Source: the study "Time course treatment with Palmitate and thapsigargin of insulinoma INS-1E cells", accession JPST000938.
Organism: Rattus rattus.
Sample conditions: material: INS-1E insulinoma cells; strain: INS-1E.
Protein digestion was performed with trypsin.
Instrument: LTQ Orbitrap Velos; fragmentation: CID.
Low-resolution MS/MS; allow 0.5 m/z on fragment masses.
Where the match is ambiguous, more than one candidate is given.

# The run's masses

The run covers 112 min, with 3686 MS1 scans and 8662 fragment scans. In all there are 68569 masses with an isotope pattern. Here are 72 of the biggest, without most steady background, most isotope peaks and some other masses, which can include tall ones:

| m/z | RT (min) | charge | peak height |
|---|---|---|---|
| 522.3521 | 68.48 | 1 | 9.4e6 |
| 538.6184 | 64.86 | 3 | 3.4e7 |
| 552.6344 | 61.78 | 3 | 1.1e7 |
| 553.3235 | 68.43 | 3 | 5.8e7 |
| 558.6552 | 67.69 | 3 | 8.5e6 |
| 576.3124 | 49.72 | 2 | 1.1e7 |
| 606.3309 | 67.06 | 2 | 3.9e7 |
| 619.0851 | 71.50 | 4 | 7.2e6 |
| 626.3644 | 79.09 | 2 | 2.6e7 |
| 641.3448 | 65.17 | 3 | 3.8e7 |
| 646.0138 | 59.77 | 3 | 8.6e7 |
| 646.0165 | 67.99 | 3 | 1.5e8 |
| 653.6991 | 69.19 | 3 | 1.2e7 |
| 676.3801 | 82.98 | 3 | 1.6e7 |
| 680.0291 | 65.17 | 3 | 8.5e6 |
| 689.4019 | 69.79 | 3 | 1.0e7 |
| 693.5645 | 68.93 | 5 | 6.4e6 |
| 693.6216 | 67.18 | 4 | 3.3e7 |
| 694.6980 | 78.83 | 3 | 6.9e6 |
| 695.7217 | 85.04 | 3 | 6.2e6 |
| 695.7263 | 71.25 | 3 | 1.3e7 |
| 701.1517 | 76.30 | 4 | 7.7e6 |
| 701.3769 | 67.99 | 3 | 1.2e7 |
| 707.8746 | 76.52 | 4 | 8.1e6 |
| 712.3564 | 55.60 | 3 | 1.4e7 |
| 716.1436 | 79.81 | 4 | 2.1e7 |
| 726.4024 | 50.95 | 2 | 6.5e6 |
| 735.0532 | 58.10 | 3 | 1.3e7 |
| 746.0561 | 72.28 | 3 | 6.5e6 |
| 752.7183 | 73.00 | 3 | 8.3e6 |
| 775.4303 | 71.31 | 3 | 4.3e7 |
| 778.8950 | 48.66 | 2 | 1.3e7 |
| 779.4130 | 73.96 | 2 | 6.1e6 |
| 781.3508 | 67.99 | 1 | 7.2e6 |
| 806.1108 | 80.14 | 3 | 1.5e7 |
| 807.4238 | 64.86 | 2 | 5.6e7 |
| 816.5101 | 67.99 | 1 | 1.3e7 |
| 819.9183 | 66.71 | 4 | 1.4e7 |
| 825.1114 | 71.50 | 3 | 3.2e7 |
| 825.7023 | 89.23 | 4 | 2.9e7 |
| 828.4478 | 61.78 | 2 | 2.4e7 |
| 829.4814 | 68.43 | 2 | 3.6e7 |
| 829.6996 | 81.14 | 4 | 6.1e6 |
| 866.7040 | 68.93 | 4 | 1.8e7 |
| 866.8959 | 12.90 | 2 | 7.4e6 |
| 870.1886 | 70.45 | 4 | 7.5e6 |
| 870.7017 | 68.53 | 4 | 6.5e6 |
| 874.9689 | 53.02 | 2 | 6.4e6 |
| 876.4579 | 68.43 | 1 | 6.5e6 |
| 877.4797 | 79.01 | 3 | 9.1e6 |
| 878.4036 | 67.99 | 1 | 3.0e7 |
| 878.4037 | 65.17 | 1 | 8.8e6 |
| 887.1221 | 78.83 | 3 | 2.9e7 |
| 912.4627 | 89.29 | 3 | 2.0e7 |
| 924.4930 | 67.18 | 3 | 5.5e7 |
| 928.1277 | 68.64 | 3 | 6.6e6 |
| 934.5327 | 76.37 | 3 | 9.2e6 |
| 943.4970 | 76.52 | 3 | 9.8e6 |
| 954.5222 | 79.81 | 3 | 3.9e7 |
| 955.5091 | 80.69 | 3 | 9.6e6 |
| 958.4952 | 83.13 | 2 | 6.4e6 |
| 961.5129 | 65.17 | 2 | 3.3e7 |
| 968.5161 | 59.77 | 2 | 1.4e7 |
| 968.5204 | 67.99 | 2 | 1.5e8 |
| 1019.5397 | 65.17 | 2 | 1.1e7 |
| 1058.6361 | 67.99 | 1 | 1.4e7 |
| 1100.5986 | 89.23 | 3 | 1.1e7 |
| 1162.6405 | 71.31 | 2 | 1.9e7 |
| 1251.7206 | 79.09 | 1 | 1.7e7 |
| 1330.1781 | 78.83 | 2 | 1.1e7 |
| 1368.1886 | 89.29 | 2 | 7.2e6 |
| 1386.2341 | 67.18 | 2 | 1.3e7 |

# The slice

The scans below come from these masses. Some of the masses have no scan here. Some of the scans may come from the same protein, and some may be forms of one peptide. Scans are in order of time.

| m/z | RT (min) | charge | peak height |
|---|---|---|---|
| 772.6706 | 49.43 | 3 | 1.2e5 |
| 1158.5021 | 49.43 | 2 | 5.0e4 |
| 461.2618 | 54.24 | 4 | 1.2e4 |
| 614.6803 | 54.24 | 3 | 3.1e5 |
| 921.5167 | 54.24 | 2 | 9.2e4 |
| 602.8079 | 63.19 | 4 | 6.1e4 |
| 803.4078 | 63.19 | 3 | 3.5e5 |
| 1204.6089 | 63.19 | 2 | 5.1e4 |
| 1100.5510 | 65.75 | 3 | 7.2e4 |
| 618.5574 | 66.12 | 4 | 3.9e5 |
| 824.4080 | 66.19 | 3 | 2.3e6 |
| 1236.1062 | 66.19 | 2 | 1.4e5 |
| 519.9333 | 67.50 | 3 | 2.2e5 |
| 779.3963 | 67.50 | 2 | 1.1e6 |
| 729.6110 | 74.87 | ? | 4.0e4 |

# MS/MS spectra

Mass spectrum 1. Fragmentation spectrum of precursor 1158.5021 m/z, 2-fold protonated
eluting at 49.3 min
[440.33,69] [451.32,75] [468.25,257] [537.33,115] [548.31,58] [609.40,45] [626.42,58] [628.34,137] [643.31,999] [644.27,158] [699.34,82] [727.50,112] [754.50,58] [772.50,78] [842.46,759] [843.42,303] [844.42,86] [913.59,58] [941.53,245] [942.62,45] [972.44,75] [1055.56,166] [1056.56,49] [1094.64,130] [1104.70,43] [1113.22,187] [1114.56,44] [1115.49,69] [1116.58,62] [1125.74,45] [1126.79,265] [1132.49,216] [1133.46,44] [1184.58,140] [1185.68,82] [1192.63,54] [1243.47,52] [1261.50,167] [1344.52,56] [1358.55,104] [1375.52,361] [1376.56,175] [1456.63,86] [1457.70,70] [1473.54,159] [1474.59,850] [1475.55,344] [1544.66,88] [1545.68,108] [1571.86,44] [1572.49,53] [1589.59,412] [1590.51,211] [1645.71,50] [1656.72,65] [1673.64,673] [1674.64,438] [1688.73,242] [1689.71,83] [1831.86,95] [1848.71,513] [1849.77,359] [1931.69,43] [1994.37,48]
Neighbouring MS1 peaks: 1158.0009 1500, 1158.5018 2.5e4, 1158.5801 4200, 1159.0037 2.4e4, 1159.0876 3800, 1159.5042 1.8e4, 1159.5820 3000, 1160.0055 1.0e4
Assignments: 643.31 y6, 772.50 y7 +E, 843.42 y8 +A, 972.44 y9 +E, 1132.49 y10 +C(+57.02), 1261.50 y11 +E, 1375.52 y12 +N, 1474.59 y13 +V, 1589.59 y14 +D, 1688.73 y15 +V, 1848.71 y16 +C(+57.02), 468.25 b1 +(+304.21)-Y, 628.34 b2 +C(+57.02), 727.50 b3 +V, 842.46 b4 +D, 941.53 b5 +V, 1055.56 b6 +N, 1184.58 b7 +E, 1344.52 b8 +C(+57.02), 1473.54 b9 +E, 1544.66 b10 +A, 1673.64 b11 +E, 626.42 y6-17, 1114.56 y10-18, 1115.49 y10-17, 1243.47 y11-18, 1358.55 y12-17, 1656.72 b11-17, 440.33 a1, 699.34 a3, 913.59 a5, 1645.71 a11, 1456.63 b9-17 or y13-18, 644.27 y6 M+1, 844.42 y8 M+1, 942.62 b5 M+1, 1056.56 b6 M+1, 1133.46 y10 M+1, 1185.68 b7 M+1, 1376.56 y12 M+1, 1475.55 y13 M+1, 1590.51 y14 M+1, 1674.64 b11 M+1, 1689.71 y15 M+1, 1849.77 y16 M+1
Proposed sequence: (+304.21)-YC(+57.02)VDVNEC(+57.02)EAEPC(+57.02)GPGR, confident

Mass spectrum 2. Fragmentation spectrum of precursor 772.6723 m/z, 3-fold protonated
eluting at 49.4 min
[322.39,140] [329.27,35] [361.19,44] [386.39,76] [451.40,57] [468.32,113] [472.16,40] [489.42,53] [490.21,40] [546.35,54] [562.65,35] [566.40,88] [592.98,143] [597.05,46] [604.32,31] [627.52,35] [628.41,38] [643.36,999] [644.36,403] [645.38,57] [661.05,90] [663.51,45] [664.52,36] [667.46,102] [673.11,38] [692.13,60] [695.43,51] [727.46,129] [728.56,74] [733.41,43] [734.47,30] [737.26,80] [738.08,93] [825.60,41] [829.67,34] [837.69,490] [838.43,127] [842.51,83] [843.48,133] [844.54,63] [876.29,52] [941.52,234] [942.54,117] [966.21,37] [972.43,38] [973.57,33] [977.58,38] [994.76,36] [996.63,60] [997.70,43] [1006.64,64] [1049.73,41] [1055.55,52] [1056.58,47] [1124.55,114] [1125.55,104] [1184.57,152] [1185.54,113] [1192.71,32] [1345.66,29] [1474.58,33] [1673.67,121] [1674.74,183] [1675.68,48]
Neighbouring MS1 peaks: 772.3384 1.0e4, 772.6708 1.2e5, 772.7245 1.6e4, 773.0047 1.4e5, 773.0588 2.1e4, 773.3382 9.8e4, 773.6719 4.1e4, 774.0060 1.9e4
The same neutral mass as scan 1, at another charge and at about the same time. Shared peaks include scan 1's b5, b6, b7, b11, y6, y8, y9 and y13.
Assignments: 329.27 y3 +PGR, 386.39 y4 +G, 546.35 y5 +C(+57.02), 643.36 y6 +P, 322.39 y6(2+), 843.48 y8 +AE, 972.43 y9 +E, 1474.58 y13, 738.08 y13(2+), 468.32 b1 +(+304.21)-Y, 628.41 b2 +C(+57.02), 727.46 b3 +V, 842.51 b4 +D, 941.52 b5 +V, 1055.55 b6 +N, 1184.57 b7 +E, 592.98 b7(2+), 1673.67 b11, 837.69 b11(2+), 644.36 y6 M+1, 844.54 y8 M+1, 942.54 b5 M+1, 1185.54 b7 M+1
Proposed sequence: (+304.21)-YC(+57.02)VDVNEC(+57.02)EAEPC(+57.02)GPGR, confident

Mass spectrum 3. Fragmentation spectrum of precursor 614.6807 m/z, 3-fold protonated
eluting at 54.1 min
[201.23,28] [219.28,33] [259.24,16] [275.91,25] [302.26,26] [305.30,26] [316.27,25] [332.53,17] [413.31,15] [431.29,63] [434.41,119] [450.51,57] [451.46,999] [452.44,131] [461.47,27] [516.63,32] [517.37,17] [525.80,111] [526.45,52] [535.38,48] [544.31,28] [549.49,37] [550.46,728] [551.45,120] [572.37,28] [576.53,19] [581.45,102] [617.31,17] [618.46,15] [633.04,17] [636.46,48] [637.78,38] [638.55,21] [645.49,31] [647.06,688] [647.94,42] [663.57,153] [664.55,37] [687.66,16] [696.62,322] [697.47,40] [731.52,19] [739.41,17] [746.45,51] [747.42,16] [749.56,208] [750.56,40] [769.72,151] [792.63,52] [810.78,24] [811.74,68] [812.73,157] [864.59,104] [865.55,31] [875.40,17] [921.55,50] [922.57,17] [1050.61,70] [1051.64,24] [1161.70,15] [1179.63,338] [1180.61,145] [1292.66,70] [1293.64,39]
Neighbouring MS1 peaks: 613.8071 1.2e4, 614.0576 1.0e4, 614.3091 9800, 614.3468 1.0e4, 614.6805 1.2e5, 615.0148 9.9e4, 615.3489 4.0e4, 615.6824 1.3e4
Assignments: 451.46 y1 +K(+304.21), 550.46 y2 +V, 275.91 y2(2+), 663.57 y3 +L, 792.63 y4 +E, 535.38 b2 +(+304.21)-ET, 636.46 b3 +T, 749.56 b4 +I, 864.59 b5 +D, 1050.61 b7 +GE, 525.80 b7(2+), 1179.63 b8 +E, 1292.66 b9 +L, 647.06 b9(2+), 696.62 b10(2+) +V, 581.45 b8-18(2+), 434.41 b1 or y1-17, 452.44 y1 M+1, 551.45 y2 M+1, 664.55 y3 M+1, 750.56 b4 M+1, 865.55 b5 M+1, 1051.64 b7 M+1, 1180.61 b8 M+1, 1293.64 b9 M+1
Proposed sequence: (+304.21)-ETTIDGEELVK(+304.21), confident

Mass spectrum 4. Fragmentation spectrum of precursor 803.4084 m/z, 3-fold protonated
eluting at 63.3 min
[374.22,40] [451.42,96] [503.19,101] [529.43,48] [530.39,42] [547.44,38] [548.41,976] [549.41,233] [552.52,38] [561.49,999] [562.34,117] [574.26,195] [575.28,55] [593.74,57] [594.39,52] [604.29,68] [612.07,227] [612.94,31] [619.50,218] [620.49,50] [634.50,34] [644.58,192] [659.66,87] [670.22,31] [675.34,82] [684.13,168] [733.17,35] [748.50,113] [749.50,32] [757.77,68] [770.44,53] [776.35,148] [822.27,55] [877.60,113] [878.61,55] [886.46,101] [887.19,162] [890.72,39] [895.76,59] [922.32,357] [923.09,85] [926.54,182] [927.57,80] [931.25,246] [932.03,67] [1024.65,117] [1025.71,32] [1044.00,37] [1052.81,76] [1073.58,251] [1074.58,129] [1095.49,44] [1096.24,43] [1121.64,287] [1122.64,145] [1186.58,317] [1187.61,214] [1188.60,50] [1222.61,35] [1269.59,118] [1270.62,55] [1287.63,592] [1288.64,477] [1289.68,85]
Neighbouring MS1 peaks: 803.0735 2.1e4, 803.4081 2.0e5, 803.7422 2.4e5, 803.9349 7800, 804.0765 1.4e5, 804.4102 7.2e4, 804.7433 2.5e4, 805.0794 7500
Assignments: 451.42 y1 +K(+304.21), 548.41 y2 +P, 619.50 y3 +A, 748.50 y4 +E, 877.60 y5 +E, 1024.65 y6 +M(+15.99), 1121.64 y7 +P, 561.49 y7(2+), 1222.61 y8 +T, 612.07 y8(2+), 634.50 b3 +(+304.21)-AEE, 926.54 b5 +YE, 1073.58 b6 +F, 1186.58 b7 +L, 1287.63 b8 +T, 644.58 b8(2+), 931.25 b13(2+), 684.13 b9-18(2+), 886.46 b12-18(2+), 922.32 b13-18(2+), 549.41 y2 M+1, 620.49 y3 M+1, 749.50 y4 M+1, 878.61 y5 M+1, 927.57 b5 M+1, 1025.71 y6 M+1, 1074.58 b6 M+1, 1122.64 y7 M+1, 1187.61 b7 M+1, 1288.64 b8 M+1
Proposed sequence: (+304.21)-AEEYEFLTPM(+15.99)EEAPK(+304.21), confident

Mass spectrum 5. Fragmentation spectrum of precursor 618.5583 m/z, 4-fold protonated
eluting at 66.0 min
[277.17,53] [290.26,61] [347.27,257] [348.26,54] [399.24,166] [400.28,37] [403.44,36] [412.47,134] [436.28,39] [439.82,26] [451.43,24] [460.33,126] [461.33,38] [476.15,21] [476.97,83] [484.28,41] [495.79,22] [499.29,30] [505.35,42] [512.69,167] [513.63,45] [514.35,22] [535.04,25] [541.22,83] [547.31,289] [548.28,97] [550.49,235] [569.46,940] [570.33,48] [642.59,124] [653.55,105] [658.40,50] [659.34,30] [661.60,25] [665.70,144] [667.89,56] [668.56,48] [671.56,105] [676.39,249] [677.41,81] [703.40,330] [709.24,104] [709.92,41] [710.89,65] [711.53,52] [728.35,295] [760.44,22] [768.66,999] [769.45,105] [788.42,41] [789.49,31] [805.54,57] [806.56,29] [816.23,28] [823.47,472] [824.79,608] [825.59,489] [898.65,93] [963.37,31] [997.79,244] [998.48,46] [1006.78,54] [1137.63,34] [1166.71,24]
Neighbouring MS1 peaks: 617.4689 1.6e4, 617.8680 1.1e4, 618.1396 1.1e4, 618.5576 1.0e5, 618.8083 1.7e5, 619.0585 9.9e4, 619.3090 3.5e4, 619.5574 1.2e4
Assignments: 290.26 y2 +DR, 347.27 y3 +G, 460.33 y4 +I, 547.31 y5 +S, 676.39 y6 +E, 823.47 y7 +F, 412.47 y7(2+), 1166.71 y10 +DDI, 667.89 y12(2+) +PA, 760.44 y14(2+) +GQ, 499.29 b2 +(+304.21)-GH, 711.53 b4 +PD, 476.97 b6(2+) +LQ, 505.35 b7(2+) +G, 1137.63 b8 +Q, 569.46 b8(2+), 653.55 b10(2+) +PA, 710.89 b11(2+) +D, 768.66 b12(2+) +D, 898.65 b14(2+) +IF, 1006.78 b16(2+) +ES, 658.40 y6-18, 805.54 y7-18, 997.79 b16-18(2+), 824.79 y15(2+) or b13(2+), 461.33 y4 M+1, 548.28 y5 M+1, 677.41 y6 M+1
Proposed sequence: (+304.21)-GHPDLQGQPADDIFESIGDR, confident

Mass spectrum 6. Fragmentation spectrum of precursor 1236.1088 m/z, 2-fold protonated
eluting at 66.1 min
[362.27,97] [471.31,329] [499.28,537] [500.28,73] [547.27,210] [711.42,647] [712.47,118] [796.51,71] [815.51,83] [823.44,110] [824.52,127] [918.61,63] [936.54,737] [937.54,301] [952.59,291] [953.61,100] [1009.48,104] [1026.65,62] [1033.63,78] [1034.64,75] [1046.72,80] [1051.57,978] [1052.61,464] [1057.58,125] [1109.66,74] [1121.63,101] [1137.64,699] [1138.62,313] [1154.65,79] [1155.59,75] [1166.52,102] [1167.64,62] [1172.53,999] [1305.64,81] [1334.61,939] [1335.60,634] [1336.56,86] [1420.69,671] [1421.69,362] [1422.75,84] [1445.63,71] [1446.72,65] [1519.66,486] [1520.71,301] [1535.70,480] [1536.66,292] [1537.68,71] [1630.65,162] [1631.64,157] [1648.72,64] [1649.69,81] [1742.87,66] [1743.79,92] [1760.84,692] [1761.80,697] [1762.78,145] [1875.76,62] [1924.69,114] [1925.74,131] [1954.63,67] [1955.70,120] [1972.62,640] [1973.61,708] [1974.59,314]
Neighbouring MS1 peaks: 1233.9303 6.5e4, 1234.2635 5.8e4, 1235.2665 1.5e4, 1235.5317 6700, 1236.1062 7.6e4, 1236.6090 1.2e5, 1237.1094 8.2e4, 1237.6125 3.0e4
The same neutral mass as scan 5, in a different charge state and at about the same time. Shared peaks include that scan's b2, b4, b8, y5, y7 and y10.
Assignments: 547.27 y5, 823.44 y7 +FE, 936.54 y8 +I, 1051.57 y9 +D, 1166.52 y10 +D, 1334.61 y12 +PA, 1519.66 y14 +GQ, 1760.84 y16 +LQ, 1875.76 y17 +D, 362.27 b1 +(+304.21)-G, 499.28 b2 +H, 711.42 b4 +PD, 952.59 b6 +LQ, 1009.48 b7 +G, 1137.64 b8 +Q, 1305.64 b10 +PA, 1420.69 b11 +D, 1535.70 b12 +D, 1648.72 b13 +I, 1033.63 y9-18, 1445.63 y13-17, 1630.65 y15-17, 815.51 y15-18(2+), 1742.87 y16-18, 1743.79 y16-17, 1046.72 y19-18(2+), 471.31 a2, 796.51 a5, 1109.66 a8, 824.52 b5 or y15(2+), 500.28 b2 M+1, 712.47 b4 M+1, 937.54 y8 M+1, 953.61 b6 M+1, 1052.61 y9 M+1, 1138.62 b8 M+1, 1167.64 y10 M+1, 1335.60 y12 M+1, 1421.69 b11 M+1, 1446.72 y13-17 M+1, 1520.71 y14 M+1, 1536.66 b12 M+1, 1631.64 y15-17 M+1, 1649.69 b13 M+1, 1761.80 y16 M+1
Proposed sequence: (+304.21)-GHPDLQGQPADDIFESIGDR, confident

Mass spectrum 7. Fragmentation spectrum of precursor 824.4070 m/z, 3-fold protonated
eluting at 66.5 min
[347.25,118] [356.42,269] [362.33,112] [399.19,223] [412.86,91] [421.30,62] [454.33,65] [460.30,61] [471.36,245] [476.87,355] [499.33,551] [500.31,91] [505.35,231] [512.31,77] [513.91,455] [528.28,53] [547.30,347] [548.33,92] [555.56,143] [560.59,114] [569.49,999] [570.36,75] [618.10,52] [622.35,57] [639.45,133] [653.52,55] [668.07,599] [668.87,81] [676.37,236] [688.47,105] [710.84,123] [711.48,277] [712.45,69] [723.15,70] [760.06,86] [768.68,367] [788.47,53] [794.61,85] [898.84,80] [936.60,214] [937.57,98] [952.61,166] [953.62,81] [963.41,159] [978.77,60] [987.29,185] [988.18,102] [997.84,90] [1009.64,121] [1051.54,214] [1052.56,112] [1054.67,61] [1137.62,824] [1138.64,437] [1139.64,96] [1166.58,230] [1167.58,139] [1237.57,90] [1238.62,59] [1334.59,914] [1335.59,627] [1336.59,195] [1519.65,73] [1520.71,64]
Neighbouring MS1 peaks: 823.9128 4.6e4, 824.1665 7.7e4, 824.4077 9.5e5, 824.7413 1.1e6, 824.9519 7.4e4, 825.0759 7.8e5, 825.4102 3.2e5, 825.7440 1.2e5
Same neutral mass as scan 6, at another charge and at about the same time. Shared peaks include scan 6's b7, b8, y5, y8, y9, y10, y12 and y14.
Assignments: 347.25 y3 +GDR, 460.30 y4 +I, 547.30 y5 +S, 676.37 y6 +E, 936.60 y8 +IF, 1051.54 y9 +D, 1166.58 y10 +D, 1237.57 y11 +A, 1334.59 y12 +P, 668.07 y12(2+), 1519.65 y14 +GQ, 987.29 y18(2+), 362.33 b1 +(+304.21)-G, 499.33 b2 +H, 711.48 b4 +PD, 356.42 b4(2+), 412.86 b5(2+) +L, 952.61 b6 +Q, 476.87 b6(2+), 1009.64 b7 +G, 505.35 b7(2+), 1137.62 b8 +Q, 569.49 b8(2+), 618.10 b9(2+) +P, 653.52 b10(2+) +A, 710.84 b11(2+) +D, 768.68 b12(2+) +D, 898.84 b14(2+) +IF, 963.41 b15(2+) +E, 471.36 a2, 500.31 b2 M+1, 548.33 y5 M+1, 712.45 b4 M+1, 937.57 y8 M+1, 953.62 b6 M+1, 1052.56 y9 M+1, 1138.64 b8 M+1, 1167.58 y10 M+1, 1238.62 y11 M+1, 1335.59 y12 M+1, 1520.71 y14 M+1
Proposed sequence: (+304.21)-GHPDLQGQPADDIFESIGDR, confident

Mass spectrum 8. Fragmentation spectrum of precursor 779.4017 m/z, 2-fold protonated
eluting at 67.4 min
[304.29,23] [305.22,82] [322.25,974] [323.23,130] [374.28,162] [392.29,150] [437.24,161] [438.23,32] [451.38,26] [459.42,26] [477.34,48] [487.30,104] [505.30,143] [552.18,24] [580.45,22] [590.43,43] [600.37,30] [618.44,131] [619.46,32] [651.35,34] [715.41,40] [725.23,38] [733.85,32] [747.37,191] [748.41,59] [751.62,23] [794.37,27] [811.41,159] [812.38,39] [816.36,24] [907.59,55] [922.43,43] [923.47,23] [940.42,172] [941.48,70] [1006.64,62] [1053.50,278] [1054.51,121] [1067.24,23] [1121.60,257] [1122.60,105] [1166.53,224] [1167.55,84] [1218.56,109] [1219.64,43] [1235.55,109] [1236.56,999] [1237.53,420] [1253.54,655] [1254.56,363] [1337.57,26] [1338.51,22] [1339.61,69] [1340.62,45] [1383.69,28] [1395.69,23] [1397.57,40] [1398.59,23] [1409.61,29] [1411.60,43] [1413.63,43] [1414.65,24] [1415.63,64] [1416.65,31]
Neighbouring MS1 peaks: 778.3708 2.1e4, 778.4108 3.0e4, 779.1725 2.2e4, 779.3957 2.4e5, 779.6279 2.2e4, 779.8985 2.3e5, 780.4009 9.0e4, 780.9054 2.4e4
Assignments: 322.25 y2 +FR, 437.24 y3 +D, 552.18 y4 +D, 651.35 y5 +V, 811.41 y6 +C(+57.02), 940.42 y7 +E, 1053.50 y8 +I, 1166.53 y9 +I, 392.29 b1 +(+304.21)-S, 505.30 b2 +I, 618.44 b3 +I, 747.37 b4 +E, 907.59 b5 +C(+57.02), 1006.64 b6 +V, 1121.60 b7 +D, 1236.56 b8 +D, 1383.69 b9 +F, 304.29 y2-18, 305.22 y2-17, 794.37 y6-17, 922.43 y7-18, 487.30 b2-18, 600.37 b3-18, 1218.56 b8-18, 477.34 a2, 590.43 a3, 438.23 y3 M+1, 619.46 b3 M+1, 748.41 b4 M+1, 812.38 y6 M+1, 941.48 y7 M+1, 1054.51 y8 M+1, 1122.60 b7 M+1, 1167.55 y9 M+1, 1237.53 b8 M+1
Proposed sequence: (+304.21)-SIIEC(+57.02)VDDFR, probable

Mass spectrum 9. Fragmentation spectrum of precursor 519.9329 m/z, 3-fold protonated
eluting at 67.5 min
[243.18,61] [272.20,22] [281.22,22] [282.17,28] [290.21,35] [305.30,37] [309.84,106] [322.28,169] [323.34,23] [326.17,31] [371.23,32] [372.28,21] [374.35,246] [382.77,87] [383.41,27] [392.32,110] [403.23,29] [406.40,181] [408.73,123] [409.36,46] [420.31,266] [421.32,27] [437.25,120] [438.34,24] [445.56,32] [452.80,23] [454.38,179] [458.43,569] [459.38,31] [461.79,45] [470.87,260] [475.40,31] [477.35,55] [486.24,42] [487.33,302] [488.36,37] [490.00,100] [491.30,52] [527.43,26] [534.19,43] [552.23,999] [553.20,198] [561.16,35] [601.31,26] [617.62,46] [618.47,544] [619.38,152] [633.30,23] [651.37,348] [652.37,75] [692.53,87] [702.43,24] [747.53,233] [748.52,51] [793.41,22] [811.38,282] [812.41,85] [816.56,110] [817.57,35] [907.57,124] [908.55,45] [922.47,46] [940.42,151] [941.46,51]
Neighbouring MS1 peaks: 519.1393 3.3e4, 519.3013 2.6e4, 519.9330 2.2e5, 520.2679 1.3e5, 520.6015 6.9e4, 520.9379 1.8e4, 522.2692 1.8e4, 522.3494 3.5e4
Same neutral mass as scan 8, in a different charge state and at about the same time. The peaks in common include scan 8's b4, b5, y2, y3, y4, y5, y6 and y7.
Assignments: 322.28 y2 +FR, 437.25 y3 +D, 552.23 y4 +D, 651.37 y5 +V, 326.17 y5(2+), 811.38 y6 +C(+57.02), 406.40 y6(2+), 940.42 y7 +E, 470.87 y7(2+), 527.43 y8(2+) +I, 392.32 b1 +(+304.21)-S, 618.47 b3 +II, 309.84 b3(2+), 747.53 b4 +E, 374.35 b4(2+), 907.57 b5 +C(+57.02), 454.38 b5(2+), 692.53 b9(2+), 420.31 y3-17, 633.30 y5-18, 793.41 y6-18, 922.47 y7-18, 487.33 b2-18, 477.35 a2, 421.32 y3-17 M+1, 438.34 y3 M+1, 488.36 b2-18 M+1, 553.20 y4 M+1, 619.38 b3 M+1, 652.37 y5 M+1, 748.52 b4 M+1, 812.41 y6 M+1, 908.55 b5 M+1, 941.46 y7 M+1
Proposed sequence: (+304.21)-SIIEC(+57.02)VDDFR, confident

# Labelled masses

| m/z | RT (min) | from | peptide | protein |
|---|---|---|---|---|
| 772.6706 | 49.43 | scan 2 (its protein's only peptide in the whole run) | (+304.21)-YC(+57.02)VDVNEC(+57.02)EAEPC(+57.02)GPGR | Ltbp3 (rests on one peptide) |
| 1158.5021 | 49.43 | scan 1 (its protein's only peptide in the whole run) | (+304.21)-YC(+57.02)VDVNEC(+57.02)EAEPC(+57.02)GPGR | Ltbp3 (rests on one peptide) |
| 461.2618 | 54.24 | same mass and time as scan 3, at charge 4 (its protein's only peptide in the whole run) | (+304.21)-ETTIDGEELVK(+304.21) | Kif11 (rests on one peptide) |
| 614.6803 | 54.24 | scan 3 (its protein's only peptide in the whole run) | (+304.21)-ETTIDGEELVK(+304.21) | Kif11 (rests on one peptide) |
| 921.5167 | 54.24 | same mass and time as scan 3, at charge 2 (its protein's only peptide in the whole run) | (+304.21)-ETTIDGEELVK(+304.21) | Kif11 (rests on one peptide) |
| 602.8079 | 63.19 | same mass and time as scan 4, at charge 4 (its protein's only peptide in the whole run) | (+304.21)-AEEYEFLTPM(+15.99)EEAPK(+304.21) | Arhgdia (rests on one peptide) |
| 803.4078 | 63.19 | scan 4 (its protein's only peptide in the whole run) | (+304.21)-AEEYEFLTPM(+15.99)EEAPK(+304.21) | Arhgdia (rests on one peptide) |
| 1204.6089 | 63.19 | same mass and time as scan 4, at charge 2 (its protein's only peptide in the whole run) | (+304.21)-AEEYEFLTPM(+15.99)EEAPK(+304.21) | Arhgdia (rests on one peptide) |
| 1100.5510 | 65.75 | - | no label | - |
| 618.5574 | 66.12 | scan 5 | (+304.21)-GHPDLQGQPADDIFESIGDR | Lman1 |
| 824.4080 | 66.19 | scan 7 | (+304.21)-GHPDLQGQPADDIFESIGDR | Lman1 |
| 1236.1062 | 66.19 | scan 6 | (+304.21)-GHPDLQGQPADDIFESIGDR | Lman1 |
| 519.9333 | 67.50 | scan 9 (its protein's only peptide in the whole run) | (+304.21)-SIIEC(+57.02)VDDFR | Sec23ip (rests on one peptide) |
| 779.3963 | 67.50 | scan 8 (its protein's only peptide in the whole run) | (+304.21)-SIIEC(+57.02)VDDFR | Sec23ip (rests on one peptide) |
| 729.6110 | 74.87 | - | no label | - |